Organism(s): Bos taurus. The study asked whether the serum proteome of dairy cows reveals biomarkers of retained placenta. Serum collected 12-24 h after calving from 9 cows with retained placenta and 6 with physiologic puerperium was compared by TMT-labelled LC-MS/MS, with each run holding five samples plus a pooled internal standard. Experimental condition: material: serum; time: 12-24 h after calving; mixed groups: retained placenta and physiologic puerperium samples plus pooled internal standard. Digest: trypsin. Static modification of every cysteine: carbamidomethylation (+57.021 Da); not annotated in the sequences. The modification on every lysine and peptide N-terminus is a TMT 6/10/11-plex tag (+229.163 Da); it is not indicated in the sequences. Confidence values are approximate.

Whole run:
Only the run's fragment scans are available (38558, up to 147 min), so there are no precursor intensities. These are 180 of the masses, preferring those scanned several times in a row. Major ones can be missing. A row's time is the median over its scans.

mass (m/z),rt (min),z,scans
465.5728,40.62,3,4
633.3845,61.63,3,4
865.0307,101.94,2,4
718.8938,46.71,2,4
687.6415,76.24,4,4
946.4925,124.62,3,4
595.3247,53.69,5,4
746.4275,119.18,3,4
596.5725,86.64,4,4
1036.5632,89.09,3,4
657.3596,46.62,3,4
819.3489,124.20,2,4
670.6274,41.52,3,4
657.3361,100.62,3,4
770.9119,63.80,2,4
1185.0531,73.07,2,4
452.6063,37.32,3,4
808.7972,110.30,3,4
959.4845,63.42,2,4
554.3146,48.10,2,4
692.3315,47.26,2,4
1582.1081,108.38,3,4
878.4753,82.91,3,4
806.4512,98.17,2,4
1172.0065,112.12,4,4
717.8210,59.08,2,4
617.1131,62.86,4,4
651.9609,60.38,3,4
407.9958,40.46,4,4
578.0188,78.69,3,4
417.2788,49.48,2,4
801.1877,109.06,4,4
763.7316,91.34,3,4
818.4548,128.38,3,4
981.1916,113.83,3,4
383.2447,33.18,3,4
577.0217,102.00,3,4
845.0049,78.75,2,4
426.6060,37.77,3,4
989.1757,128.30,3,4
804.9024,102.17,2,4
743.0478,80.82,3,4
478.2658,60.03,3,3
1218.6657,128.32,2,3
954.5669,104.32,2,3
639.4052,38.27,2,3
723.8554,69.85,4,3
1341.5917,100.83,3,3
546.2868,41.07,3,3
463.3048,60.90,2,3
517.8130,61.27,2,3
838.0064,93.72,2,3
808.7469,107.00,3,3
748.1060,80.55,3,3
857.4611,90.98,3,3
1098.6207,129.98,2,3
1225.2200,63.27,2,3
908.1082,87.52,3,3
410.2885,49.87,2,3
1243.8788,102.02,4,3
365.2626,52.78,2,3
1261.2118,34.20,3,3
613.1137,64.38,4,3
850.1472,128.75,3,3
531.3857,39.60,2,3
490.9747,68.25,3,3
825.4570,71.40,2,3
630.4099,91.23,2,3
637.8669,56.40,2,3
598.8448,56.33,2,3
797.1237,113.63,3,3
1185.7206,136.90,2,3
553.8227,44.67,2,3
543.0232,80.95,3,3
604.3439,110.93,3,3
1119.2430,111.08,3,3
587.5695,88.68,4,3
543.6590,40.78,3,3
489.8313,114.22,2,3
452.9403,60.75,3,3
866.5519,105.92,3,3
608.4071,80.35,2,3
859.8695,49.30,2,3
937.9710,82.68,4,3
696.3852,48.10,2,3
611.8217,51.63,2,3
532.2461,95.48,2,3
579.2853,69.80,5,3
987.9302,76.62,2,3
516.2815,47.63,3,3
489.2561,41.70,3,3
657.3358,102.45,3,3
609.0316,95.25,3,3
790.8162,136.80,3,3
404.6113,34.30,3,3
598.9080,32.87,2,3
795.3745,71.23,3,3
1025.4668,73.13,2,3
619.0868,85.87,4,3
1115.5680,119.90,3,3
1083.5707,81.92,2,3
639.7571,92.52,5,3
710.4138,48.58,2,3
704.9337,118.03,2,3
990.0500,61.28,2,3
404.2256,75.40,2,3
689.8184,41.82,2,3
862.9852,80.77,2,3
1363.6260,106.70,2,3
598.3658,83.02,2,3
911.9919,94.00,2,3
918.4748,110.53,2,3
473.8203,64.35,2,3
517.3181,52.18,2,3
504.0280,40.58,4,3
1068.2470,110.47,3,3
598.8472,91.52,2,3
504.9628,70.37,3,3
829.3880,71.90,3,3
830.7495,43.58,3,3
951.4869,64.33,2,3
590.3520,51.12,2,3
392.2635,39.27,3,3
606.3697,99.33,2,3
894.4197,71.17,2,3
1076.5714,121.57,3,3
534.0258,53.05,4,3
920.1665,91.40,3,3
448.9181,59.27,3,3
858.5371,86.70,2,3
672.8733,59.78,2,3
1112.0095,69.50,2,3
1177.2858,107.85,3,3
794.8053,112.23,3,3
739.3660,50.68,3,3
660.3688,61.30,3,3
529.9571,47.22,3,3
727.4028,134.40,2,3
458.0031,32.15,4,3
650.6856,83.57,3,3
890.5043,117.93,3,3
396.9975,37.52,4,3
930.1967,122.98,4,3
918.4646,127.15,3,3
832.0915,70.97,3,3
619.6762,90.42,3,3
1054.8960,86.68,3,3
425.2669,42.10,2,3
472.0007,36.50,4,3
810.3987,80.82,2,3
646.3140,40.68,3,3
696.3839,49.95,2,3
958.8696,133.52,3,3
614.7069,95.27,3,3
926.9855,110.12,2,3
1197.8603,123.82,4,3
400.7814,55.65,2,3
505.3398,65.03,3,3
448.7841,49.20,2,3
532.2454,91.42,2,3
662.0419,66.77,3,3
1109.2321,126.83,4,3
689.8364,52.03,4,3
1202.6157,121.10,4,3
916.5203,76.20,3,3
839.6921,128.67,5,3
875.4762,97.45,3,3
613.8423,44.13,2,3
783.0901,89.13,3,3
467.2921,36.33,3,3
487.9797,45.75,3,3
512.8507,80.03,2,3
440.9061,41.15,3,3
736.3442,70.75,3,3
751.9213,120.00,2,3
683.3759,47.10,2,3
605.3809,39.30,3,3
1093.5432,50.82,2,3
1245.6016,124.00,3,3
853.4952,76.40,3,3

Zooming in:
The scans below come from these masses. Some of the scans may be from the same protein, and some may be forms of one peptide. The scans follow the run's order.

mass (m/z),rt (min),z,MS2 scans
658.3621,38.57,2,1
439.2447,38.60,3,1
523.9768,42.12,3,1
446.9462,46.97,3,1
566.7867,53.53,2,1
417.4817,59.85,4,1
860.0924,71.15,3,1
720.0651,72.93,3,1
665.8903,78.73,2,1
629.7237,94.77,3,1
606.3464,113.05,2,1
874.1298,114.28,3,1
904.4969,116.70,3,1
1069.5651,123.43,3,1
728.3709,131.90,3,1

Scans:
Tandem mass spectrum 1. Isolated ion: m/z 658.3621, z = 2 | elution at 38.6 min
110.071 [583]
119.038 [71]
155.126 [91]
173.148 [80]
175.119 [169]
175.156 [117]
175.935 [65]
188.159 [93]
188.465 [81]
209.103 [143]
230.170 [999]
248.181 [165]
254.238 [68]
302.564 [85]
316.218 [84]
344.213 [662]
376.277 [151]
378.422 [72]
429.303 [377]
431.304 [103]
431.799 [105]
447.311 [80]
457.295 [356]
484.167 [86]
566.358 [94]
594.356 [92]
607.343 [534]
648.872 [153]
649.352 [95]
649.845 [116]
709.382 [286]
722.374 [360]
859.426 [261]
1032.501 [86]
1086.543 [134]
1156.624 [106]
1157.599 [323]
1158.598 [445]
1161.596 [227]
Peptide: NIHDCAK (prob. 99%)
Peak annotations: y1 at 376.277; y2 at 447.311; y3 at 607.343; y4 at 722.374; y5 at 859.426; b1 at 344.213; b2 at 457.295; b3 at 594.356; b4 at 709.382; a1 at 316.218; a2 at 429.303; a3 at 566.358; precursor-18(2+) at 649.352; precursor-17(2+) at 649.845; Imm-H at 110.071; tag ion at 230.170

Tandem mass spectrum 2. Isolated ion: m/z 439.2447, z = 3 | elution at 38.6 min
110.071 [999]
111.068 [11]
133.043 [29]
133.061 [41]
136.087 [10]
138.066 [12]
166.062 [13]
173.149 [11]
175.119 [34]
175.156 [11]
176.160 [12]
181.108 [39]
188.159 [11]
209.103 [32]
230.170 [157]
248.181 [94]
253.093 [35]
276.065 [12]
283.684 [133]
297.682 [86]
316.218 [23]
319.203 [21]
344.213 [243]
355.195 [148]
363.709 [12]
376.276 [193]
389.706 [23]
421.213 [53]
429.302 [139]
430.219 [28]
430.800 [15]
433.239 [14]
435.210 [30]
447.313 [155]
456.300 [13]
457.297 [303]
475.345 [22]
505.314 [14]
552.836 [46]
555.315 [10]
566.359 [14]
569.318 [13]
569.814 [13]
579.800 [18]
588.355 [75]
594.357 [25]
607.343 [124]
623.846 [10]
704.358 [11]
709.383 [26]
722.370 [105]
Same neutral mass as scan 1, in a different charge state and at about the same time. The peaks in common include scan 1's b1, b2, b3, b4, y1, y2, y3 and y4.
Peptide: NIHDCAK (prob. 99%)
Peak annotations: y1 at 376.276; y2 at 447.313; y3 at 607.343; y4 at 722.370; y5(2+) at 430.219; b1 at 344.213; b2 at 457.297; b3 at 594.357; b3(2+) at 297.682; b4 at 709.383; b4(2+) at 355.195; b5(2+) at 435.210; y4-18 at 704.358; y5-18(2+) at 421.213; a1 at 316.218; a2 at 429.302; a3 at 566.359; precursor-18(3+) at 433.239; int. HD at 253.093; int. DC at 276.065; Imm-H at 110.071; Imm-C(cam) at 133.043; tag ion at 230.170

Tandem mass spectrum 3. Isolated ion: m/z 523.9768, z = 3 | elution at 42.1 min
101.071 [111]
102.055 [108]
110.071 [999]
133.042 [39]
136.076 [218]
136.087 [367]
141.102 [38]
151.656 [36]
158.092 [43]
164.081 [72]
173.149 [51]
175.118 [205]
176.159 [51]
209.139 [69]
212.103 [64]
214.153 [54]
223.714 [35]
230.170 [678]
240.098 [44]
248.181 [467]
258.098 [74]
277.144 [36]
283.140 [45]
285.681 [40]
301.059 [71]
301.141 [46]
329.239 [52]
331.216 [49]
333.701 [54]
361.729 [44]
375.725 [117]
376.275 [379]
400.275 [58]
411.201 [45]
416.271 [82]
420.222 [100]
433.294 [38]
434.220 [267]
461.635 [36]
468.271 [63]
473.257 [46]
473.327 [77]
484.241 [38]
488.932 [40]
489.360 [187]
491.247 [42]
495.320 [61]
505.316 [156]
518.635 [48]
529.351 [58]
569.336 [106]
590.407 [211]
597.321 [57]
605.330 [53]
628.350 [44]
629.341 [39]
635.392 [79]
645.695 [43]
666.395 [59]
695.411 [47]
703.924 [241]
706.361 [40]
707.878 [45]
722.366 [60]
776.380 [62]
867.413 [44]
Peptide: not identified

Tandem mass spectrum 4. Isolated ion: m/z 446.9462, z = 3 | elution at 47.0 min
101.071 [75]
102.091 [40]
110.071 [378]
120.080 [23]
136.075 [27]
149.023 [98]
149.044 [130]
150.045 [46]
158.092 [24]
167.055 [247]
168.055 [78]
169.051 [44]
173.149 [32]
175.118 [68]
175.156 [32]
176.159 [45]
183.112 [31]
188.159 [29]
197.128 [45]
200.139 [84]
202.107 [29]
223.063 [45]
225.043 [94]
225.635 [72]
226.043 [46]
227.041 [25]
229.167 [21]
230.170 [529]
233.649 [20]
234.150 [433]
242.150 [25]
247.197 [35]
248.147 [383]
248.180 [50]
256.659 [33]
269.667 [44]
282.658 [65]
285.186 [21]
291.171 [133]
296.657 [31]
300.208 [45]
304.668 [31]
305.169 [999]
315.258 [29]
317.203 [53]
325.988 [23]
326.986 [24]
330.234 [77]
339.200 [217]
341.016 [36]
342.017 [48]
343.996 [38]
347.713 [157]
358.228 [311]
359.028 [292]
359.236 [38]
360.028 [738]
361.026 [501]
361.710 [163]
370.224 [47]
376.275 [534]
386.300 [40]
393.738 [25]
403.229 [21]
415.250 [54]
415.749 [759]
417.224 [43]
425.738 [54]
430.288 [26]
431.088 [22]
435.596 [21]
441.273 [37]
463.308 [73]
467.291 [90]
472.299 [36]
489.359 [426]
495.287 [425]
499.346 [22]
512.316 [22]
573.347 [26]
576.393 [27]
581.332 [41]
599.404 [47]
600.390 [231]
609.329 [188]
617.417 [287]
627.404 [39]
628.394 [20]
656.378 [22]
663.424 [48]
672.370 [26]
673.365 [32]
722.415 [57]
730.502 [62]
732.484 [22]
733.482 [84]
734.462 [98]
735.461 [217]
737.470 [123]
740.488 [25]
Peptide: QHNIQLK (prob. 99%)
Peak annotations: y1 at 376.275; y2 at 489.359; y3 at 617.417; y4 at 730.502; b1 at 358.228; b2 at 495.287; b2(2+) at 248.147; b3 at 609.329; b3(2+) at 305.169; b4 at 722.415; b4(2+) at 361.710; b5(2+) at 425.738; y3-18 at 599.404; y3-17 at 600.390; b3-17(2+) at 296.657; b5-17(2+) at 417.224; a1 at 330.234; a2 at 467.291; a3 at 581.332; precursor-17(3+) at 441.273; int. IQ at 242.150; Imm-Q at 101.071; Imm-H at 110.071; tag ion at 230.170

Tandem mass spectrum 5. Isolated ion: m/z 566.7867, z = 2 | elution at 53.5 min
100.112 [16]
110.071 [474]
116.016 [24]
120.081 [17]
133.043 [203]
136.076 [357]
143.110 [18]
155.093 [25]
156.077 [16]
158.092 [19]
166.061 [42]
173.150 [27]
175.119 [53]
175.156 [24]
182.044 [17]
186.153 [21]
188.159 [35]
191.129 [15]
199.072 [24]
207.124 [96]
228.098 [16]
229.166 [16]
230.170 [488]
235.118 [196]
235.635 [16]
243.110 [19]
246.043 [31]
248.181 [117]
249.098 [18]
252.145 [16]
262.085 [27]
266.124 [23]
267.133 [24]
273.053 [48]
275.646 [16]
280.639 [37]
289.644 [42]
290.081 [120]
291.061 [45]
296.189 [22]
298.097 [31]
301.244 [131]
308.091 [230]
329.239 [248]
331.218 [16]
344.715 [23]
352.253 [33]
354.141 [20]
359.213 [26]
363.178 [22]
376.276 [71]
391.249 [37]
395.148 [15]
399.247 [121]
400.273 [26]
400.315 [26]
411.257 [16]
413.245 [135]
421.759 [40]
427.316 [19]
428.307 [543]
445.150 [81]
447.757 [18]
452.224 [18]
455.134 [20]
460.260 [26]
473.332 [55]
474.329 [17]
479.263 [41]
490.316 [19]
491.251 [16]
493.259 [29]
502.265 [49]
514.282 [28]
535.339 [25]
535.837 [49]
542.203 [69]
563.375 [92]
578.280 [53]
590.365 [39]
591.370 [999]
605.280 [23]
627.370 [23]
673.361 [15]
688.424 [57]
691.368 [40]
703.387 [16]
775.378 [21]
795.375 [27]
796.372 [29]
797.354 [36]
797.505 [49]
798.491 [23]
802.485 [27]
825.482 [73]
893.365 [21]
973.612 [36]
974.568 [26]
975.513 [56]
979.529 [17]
Peptide: VVYPHCE (prob. 98%)
Peak annotations: y2 at 308.091; y3 at 445.150; y4 at 542.203; b1 at 329.239; b2 at 428.307; b3 at 591.370; b4 at 688.424; b5 at 825.482; b5(2+) at 413.245; b6(2+) at 493.259; y2-18 at 290.081; a1 at 301.244; a2 at 400.315; a3 at 563.375; int. PH-28 at 207.124; int. PH at 235.118; int. HC at 298.097; int. PHC at 395.148; Imm-H at 110.071; Imm-C(cam) at 133.043; Imm-Y at 136.076; tag ion at 230.170

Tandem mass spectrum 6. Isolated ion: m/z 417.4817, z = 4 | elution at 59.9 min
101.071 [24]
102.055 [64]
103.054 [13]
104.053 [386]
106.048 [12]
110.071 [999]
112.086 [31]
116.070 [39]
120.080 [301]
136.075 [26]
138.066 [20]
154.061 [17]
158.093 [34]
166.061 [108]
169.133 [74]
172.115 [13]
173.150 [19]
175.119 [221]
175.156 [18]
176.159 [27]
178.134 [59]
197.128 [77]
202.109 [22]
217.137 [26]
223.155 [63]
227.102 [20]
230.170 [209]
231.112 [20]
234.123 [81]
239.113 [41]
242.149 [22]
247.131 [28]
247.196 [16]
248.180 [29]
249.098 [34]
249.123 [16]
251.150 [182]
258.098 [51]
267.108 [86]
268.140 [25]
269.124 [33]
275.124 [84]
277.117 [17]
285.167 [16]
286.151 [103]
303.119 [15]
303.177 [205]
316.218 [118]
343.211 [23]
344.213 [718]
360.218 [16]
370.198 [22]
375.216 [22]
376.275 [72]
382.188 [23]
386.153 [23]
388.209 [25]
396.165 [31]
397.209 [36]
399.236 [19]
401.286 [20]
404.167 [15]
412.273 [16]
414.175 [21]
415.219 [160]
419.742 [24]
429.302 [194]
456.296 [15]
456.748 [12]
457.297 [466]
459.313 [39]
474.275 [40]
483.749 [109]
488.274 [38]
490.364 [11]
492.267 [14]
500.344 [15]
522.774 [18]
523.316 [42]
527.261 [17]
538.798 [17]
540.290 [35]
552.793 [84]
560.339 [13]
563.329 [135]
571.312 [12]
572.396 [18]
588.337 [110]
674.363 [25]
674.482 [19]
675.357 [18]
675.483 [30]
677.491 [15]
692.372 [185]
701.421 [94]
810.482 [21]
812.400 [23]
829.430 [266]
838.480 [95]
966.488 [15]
Peptide: NLMLHHEFLQR (prob. 99%)
Peak annotations: y1 at 175.119; y2 at 303.177; y4 at 563.329; y5 at 692.372; y6 at 829.430; y6(2+) at 415.219; y7 at 966.488; y7(2+) at 483.749; y8(2+) at 540.290; b1 at 344.213; b2 at 457.297; b3 at 588.337; b4 at 701.421; b5 at 838.480; b5(2+) at 419.742; b6(2+) at 488.274; b7(2+) at 552.793; y1-17 at 158.093; y2-18 at 285.167; y2-17 at 286.151; y3-17 at 399.236; y5-18 at 674.363; y6-17 at 812.400; b3-17 at 571.312; a1 at 316.218; a2 at 429.302; a3 at 560.339; a5 at 810.482; int. LH-28 at 223.155; int. HE-28 at 239.113; int. LQ at 242.149; int. HH-28 at 247.131; int. HE-18 at 249.098; int. EF-28 at 249.123; int. LH at 251.150; int. HE at 267.108; int. HH at 275.124; int. EF at 277.117; int. MLH at 382.188; int. LHH at 388.209; int. HEF-18 at 396.165; int. HHE at 404.167; int. HEF at 414.175; int. HEFL at 527.261; Imm-Q at 101.071; Imm-E at 102.055; Imm-M at 104.053; Imm-H at 110.071; Imm-R-17 at 112.086; Imm-F at 120.080; tag ion at 230.170

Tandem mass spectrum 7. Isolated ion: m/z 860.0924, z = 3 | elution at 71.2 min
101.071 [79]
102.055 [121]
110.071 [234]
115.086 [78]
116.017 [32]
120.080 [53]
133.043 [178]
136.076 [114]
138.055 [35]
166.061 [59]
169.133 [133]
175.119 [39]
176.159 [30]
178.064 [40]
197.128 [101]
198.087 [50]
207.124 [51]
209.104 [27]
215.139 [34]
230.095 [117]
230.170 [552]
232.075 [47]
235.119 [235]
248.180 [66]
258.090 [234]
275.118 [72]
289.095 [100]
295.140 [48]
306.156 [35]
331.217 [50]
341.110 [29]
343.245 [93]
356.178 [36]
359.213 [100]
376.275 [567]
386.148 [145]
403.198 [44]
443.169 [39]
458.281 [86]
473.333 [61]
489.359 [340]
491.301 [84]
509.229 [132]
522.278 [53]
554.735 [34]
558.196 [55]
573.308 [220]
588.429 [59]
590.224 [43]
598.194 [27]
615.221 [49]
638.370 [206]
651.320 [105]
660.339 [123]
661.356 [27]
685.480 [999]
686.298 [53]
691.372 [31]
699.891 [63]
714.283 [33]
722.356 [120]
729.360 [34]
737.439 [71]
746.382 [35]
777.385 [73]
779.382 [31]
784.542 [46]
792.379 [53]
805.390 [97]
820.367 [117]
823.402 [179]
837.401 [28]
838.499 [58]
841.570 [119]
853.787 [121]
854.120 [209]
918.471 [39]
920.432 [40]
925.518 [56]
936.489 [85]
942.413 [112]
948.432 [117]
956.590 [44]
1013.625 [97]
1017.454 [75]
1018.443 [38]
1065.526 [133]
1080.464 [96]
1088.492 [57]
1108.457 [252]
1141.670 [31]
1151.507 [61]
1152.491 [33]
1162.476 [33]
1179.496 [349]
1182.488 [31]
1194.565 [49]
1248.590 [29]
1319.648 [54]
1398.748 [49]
Peptide: EVDSCQCAPCQGN(deam)GVPVLK via the M+1 peak (prob. 90%)
Peak annotations: y1 at 376.275; y2 at 489.359; y3 at 588.429; y4 at 685.480; y4(2+) at 343.245; y5 at 784.542; y6 at 841.570; y7 at 956.590; y8 at 1013.625; y9 at 1141.670; y11 at 1398.748; y11(2+) at 699.891; b1 at 359.213; b2 at 458.281; b3 at 573.308; b4 at 660.339; b5 at 820.367; b6 at 948.432; b7 at 1108.457; b8 at 1179.496; y11-17(2+) at 691.372; b8-17 at 1162.476; a1 at 331.217; a5 at 792.379; a6 at 920.432; a7 at 1080.464; a8 at 1151.507; int. PCQ at 386.148; int. PCQG at 443.169; int. PCQGN(deam) at 558.196; int. PCQGN(deam)G at 615.221; Imm-Q at 101.071; Imm-E at 102.055; Imm-C(cam) at 133.043; tag ion at 230.170

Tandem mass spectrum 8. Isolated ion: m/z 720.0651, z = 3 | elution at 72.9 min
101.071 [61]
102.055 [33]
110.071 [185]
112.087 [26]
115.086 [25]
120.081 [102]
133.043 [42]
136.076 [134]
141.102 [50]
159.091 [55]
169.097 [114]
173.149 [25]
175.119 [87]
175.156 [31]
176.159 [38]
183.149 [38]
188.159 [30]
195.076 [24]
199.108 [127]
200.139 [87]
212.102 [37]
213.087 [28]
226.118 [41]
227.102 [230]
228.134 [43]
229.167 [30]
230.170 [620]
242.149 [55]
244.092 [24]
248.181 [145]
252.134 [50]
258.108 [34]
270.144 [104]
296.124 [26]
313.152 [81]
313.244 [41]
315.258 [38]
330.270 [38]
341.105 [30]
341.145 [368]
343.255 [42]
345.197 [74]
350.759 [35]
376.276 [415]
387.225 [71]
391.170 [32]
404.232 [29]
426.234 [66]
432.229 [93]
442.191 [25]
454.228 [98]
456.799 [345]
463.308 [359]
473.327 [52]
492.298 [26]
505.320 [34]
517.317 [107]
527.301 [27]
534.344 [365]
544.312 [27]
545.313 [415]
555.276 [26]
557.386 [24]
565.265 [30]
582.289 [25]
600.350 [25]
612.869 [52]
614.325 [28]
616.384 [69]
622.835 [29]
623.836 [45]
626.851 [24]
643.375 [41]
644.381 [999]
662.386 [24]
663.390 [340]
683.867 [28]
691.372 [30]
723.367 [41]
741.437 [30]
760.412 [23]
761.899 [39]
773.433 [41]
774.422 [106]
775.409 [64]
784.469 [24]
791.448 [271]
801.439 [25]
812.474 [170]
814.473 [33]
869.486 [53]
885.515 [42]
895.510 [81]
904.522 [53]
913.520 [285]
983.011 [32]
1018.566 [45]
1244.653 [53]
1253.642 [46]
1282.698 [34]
Peptide: DSLVPATPENIQEASK via the M+1 peak (prob. 99%)
Peak annotations: y1 at 376.276; y2 at 463.308; y3 at 534.344; y4 at 663.390; y5 at 791.448; y6 at 904.522; y7 at 1018.566; y9 at 1244.653; y9(2+) at 622.835; b1 at 345.197; b2 at 432.229; b3 at 545.313; b4 at 644.381; b5 at 741.437; b6 at 812.474; b7 at 913.520; b10 at 1253.642; y5-18 at 773.433; y5-17 at 774.422; y5-18(2+) at 387.225; y9-17(2+) at 614.325; b3-18 at 527.301; b7-18 at 895.510; a2 at 404.232; a3 at 517.317; a4 at 616.384; int. PA-28 at 141.102; int. PA at 169.097; int. TP at 199.108; int. NI-28 at 200.139; int. PE at 227.102; int. NI at 228.134; int. IQ at 242.149; int. EN at 244.092; int. PAT-18 at 252.134; int. QE at 258.108; int. PAT at 270.144; int. PEN at 341.145; int. TPEN at 442.191; int. PENI at 454.228; int. PENIQ at 582.289; Imm-Q at 101.071; Imm-E at 102.055; tag ion at 230.170

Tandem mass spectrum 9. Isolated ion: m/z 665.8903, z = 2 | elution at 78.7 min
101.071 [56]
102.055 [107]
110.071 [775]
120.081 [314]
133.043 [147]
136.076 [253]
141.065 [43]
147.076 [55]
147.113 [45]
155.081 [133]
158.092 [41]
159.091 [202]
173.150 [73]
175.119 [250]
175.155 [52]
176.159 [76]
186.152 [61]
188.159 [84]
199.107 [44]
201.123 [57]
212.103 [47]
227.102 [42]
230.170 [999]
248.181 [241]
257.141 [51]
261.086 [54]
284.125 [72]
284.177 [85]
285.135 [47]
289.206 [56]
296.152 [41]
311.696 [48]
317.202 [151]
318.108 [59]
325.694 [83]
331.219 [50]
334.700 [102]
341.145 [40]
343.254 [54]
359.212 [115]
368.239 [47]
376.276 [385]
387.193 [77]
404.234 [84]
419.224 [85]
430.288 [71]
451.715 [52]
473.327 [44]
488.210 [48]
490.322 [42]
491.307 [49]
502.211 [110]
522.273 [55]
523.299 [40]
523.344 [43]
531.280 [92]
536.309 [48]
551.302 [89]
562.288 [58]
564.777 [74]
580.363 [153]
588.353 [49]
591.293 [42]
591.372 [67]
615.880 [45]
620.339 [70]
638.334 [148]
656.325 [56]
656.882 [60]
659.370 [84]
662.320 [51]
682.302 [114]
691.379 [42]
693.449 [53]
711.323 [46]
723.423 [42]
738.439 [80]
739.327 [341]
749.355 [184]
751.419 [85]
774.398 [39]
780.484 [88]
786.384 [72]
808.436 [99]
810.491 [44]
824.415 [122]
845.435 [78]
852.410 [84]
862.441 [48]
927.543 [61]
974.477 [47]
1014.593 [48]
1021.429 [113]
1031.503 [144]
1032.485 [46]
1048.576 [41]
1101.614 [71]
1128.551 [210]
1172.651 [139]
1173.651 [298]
Peptide: SSFSLGFK (prob. 99%)
Peak annotations: y1 at 376.276; y2 at 523.344; y3 at 580.363; y4 at 693.449; y5 at 780.484; y6 at 927.543; b1 at 317.202; b2 at 404.234; b3 at 551.302; b4 at 638.334; b5 at 751.419; b6 at 808.436; a1 at 289.206; a5 at 723.423; precursor-18(2+) at 656.882; Imm-F at 120.081; tag ion at 230.170

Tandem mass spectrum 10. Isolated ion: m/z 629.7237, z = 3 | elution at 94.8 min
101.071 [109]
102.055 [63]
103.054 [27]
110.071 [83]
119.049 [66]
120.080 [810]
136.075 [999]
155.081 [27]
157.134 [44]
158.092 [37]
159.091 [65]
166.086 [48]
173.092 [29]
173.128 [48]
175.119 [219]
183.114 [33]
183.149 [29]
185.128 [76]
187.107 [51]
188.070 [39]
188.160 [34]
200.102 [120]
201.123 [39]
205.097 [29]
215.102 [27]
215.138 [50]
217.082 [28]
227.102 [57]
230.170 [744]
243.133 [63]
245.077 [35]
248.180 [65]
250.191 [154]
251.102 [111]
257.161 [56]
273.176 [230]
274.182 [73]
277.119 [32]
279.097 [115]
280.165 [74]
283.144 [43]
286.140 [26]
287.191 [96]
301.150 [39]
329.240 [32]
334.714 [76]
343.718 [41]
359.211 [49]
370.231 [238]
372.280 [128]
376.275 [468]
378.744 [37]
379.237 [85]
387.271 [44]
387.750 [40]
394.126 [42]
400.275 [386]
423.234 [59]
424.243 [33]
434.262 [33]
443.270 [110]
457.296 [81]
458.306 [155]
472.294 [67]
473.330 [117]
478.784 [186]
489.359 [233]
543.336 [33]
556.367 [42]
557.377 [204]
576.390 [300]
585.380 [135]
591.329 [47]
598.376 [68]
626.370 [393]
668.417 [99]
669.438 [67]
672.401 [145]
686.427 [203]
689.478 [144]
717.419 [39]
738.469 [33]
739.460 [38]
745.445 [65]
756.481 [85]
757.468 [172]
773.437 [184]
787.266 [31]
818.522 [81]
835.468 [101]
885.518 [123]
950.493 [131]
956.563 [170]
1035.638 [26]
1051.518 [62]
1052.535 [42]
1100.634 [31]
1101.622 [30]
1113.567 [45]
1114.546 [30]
Peptide: EILTAQALELSLK (prob. 99%)
Peak annotations: y1 at 376.275; y2 at 489.359; y3 at 576.390; y4 at 689.478; y5 at 818.522; b1 at 359.211; b2 at 472.294; b3 at 585.380; b4 at 686.427; b5 at 757.468; b6 at 885.518; b7 at 956.563; y6-18(2+) at 457.296; b4-18 at 668.417; b5-18 at 739.460; a3 at 557.377; int. TAQ at 301.150; Imm-Q at 101.071; Imm-E at 102.055; tag ion at 230.170
Likely interfering peptide: GIPEFYDYDVALVR, 3+, precursor 629.34. Ions: y1 at 175.119; y3 at 387.271; b2 at 400.275; y4 at 458.306; b4 at 626.370; y6 at 672.401; b5 at 773.437; y7 at 835.468; y8 at 950.493

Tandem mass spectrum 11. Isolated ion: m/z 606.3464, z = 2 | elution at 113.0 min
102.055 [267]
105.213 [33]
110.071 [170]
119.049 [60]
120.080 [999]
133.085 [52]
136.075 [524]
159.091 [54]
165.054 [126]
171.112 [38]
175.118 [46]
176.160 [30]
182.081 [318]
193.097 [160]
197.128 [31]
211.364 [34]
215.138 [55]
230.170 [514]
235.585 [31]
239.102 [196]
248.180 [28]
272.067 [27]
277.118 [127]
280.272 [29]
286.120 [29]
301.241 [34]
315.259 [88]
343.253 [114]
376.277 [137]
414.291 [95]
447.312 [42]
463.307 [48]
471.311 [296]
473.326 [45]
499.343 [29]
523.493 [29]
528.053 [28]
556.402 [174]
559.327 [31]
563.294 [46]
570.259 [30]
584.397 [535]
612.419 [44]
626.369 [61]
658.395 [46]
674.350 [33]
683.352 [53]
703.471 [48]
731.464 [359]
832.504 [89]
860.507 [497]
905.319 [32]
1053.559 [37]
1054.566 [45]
Peptide: IAGIFELGY (prob. 99%)
Peak annotations: y1 at 182.081; y2 at 239.102; b1 at 343.253; b2 at 414.291; b3 at 471.311; b4 at 584.397; b5 at 731.464; b6 at 860.507; a1 at 315.259; a4 at 556.402; a5 at 703.471; int. GI at 171.112; int. FE at 277.118; Imm-E at 102.055; Imm-F at 120.080; Imm-Y at 136.075; tag ion at 230.170

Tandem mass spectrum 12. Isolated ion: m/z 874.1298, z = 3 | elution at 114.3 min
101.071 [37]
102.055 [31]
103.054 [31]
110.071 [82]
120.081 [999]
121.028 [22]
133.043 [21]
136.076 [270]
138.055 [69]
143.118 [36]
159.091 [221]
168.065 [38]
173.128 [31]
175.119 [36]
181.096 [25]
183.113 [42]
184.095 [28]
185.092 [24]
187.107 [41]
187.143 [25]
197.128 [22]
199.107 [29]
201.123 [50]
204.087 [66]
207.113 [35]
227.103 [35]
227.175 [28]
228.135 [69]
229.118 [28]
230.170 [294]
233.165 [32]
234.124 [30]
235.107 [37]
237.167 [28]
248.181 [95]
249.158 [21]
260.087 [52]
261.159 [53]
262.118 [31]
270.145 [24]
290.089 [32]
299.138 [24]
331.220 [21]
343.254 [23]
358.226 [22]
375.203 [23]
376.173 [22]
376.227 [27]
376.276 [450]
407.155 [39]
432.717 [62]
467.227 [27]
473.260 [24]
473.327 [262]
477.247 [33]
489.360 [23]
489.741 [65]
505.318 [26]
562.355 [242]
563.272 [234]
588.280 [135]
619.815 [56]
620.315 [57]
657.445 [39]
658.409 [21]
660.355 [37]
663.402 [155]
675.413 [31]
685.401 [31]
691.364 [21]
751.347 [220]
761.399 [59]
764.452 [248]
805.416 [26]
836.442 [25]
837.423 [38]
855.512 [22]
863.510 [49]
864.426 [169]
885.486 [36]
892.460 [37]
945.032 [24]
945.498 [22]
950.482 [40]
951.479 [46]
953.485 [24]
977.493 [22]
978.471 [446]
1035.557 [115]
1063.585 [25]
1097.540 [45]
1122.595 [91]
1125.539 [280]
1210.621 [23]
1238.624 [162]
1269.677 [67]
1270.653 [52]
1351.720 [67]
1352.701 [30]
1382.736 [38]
Peptide: QDDYLNFILFSGDVTTWK (prob. 99%)
Peak annotations: y1 at 376.276; y2 at 562.355; y3 at 663.402; y4 at 764.452; y5 at 863.510; y7 at 1035.557; y8 at 1122.595; y9 at 1269.677; y10 at 1382.736; b1 at 358.226; b2 at 473.260; b3 at 588.280; b4 at 751.347; b5 at 864.426; b6 at 978.471; b7 at 1125.539; b8 at 1238.624; b9 at 1351.720; a6 at 950.482; a7 at 1097.540; a8 at 1210.621; int. VT-28 at 173.128; int. VT-18 at 183.113; int. VT at 201.123; int. FS-28 at 207.113; int. IL at 227.175; int. LN at 228.135; int. FI-28 at 233.165; int. NF-28 at 234.124; int. FS at 235.107; int. SGD at 260.087; int. FI at 261.159; int. NF at 262.118; int. LNF at 375.203; int. FSGD at 407.155; Imm-Q at 101.071; Imm-F at 120.081; Imm-Y at 136.076; Imm-W at 159.091; tag ion at 230.170; a6 13C at 951.479

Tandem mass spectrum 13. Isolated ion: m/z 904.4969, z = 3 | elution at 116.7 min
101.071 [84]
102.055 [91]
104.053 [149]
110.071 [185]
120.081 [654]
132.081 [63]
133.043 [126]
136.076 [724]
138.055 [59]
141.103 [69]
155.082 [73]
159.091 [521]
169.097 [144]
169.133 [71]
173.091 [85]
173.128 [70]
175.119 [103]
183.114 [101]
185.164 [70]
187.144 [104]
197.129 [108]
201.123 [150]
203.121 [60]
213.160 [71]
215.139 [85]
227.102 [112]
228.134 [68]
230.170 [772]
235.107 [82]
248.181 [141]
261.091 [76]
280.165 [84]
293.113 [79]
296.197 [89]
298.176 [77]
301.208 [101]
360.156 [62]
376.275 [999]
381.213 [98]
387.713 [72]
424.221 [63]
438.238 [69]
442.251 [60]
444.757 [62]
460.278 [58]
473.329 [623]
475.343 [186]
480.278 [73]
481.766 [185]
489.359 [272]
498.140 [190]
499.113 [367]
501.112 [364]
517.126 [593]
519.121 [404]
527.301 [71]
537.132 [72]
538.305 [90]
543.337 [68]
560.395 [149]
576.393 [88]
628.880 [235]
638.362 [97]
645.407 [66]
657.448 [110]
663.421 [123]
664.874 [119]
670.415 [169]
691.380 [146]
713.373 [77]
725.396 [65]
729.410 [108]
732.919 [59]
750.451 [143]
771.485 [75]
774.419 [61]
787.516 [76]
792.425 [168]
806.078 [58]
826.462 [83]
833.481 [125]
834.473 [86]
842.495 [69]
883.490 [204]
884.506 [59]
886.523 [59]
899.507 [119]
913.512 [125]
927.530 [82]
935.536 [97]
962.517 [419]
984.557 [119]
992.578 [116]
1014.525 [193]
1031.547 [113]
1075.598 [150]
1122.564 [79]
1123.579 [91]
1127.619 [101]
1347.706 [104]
Peptide: VMP(ox)LYELVTATDFAYSSTVK via the M+2 peak (prob. 45%); or VM(ox)PLYELVTATDFAYSSTVK via the M+2 peak (prob. 25%)
The peaks do not settle the modification site.
Peak annotations for the first candidate: y1 at 376.275; y2 at 475.343; y3 at 576.393; y4 at 663.421; y5 at 750.451; y6 at 913.512; y7 at 984.557; y10 at 1347.706; b2 at 460.278; y4-18 at 645.407; Imm-E at 102.055; Imm-M at 104.053; Imm-F at 120.081; Imm-Y at 136.076; tag ion at 230.170

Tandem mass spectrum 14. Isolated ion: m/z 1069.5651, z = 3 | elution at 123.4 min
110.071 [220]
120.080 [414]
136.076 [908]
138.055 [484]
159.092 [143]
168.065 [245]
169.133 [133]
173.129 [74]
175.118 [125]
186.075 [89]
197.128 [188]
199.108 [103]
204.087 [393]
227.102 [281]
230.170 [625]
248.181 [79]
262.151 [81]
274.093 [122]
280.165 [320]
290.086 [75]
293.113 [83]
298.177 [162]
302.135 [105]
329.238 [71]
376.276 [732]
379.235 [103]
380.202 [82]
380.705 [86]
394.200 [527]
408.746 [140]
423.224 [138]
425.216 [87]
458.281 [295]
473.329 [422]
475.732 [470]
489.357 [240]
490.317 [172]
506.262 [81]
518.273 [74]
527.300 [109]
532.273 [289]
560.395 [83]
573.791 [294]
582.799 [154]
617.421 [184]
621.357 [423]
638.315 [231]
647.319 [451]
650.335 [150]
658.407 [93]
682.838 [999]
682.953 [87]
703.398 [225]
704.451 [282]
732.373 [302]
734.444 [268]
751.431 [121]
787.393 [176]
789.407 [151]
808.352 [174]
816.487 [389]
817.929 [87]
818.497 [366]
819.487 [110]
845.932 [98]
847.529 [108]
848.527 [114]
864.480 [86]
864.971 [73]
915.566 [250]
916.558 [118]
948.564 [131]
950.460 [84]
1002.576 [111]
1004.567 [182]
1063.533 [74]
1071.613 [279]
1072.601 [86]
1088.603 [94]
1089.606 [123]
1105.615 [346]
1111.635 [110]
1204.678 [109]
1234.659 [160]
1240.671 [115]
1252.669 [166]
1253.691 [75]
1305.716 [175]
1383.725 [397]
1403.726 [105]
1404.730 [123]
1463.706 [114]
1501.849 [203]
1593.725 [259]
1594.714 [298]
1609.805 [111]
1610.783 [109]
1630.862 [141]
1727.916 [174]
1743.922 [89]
Peptide: DFGTHYITEAVLGGIYEYTLIMNK (prob. 99%)
Peak annotations: y1 at 376.276; y2 at 490.317; y3 at 621.357; y4 at 734.444; y5 at 847.529; y6 at 948.564; y7 at 1111.635; y8 at 1240.671; y9 at 1403.726; y12 at 1630.862; b4 at 650.335; b5 at 787.393; b5(2+) at 394.200; b6 at 950.460; b6(2+) at 475.732; b7 at 1063.533; b7(2+) at 532.273; b8(2+) at 582.799; b9(2+) at 647.319; b10(2+) at 682.838; b11(2+) at 732.373; b14(2+) at 845.932; b8-18(2+) at 573.791; b9-18(2+) at 638.315; int. TEA at 302.135; Imm-H at 110.071; Imm-F at 120.080; Imm-Y at 136.076; tag ion at 230.170; y5 13C at 848.527; y9 13C at 1404.730

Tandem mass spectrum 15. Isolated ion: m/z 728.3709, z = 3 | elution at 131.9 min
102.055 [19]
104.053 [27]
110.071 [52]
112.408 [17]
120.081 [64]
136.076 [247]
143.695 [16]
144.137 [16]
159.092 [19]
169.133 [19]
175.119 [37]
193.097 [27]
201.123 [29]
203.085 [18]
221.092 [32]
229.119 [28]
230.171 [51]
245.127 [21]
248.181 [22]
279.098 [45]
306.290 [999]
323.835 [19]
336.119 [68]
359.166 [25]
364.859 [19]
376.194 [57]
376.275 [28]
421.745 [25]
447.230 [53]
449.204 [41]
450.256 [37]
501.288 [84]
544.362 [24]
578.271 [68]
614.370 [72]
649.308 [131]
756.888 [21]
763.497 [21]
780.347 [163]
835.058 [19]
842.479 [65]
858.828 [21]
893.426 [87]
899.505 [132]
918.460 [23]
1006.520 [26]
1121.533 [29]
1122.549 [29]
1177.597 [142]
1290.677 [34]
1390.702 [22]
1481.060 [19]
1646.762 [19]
Peptide: DGVIDLGYDLLMAMAGGSR (prob. 99%)
Peak annotations: y1 at 175.119; y4 at 376.194; y5 at 447.230; y6 at 578.271; y7 at 649.308; y8 at 780.347; y9 at 893.426; y10 at 1006.520; y11 at 1121.533; b3 at 501.288; b4 at 614.370; b6 at 842.479; b7 at 899.505; b9 at 1177.597; b10 at 1290.677; y2-17 at 245.127; y4-17 at 359.166; int. GY-28 at 193.097; int. ID-28 at 201.123; int. MA at 203.085; int. GY at 221.092; int. ID at 229.119; int. YD at 279.098; int. GYD at 336.119; int. DLGY at 449.204; Imm-M at 104.053; Imm-Y at 136.076; tag ion at 230.171

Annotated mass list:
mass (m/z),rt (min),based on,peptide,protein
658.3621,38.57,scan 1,NIHDCAK,C8B
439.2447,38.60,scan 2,NIHDCAK,C8B
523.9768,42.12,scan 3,unknown,-
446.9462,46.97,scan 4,QHNIQLK,Sushi domain-containing protein (A0A3Q1LSC6)
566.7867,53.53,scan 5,VVYPHCE,Sushi domain-containing protein (A0A3Q1LSC6)
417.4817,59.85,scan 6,NLMLHHEFLQR,C8B
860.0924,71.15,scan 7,EVDSCQCAPCQGN(deam)GVPVLK via the M+1 peak,C8B
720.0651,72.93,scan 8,DSLVPATPENIQEASK via the M+1 peak,ITIH3
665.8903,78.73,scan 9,SSFSLGFK,C8B
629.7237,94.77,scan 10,EILTAQALELSLK,ITIH3
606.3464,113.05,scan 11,IAGIFELGY,C8B
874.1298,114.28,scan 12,QDDYLNFILFSGDVTTWK,ITIH3
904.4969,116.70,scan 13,VMP(ox)LYELVTATDFAYSSTVK via the M+2 peak (only a guess),"C8B, if the peptide is right"
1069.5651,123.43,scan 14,DFGTHYITEAVLGGIYEYTLIMNK,C8B
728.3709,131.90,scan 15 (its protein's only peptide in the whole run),DGVIDLGYDLLMAMAGGSR,APOF (rests on one peptide)

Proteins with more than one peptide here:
- Scans 1, 2, 6, 7, 9, 11 and 14: 6 peptides of Complement component C8 beta chain (C8B, A0AAA9TJ14). These scans cover residues 252-268, 310-320, 339-362, 374-380 and 499-517 of its 590 residues. Scan 13 may belong here too.
- Scans 4 and 5: 2 peptides of Sushi domain-containing protein (LOC519737, A0A3Q1LSC6). These scans cover residues 225-231 and 272-278 of its 278 residues.
- Scans 8, 10 and 12: 3 peptides of Inter-alpha-trypsin inhibitor heavy chain H3 (ITIH3, P56652). These scans cover residues 316-349 and 579-591 of its 891 residues.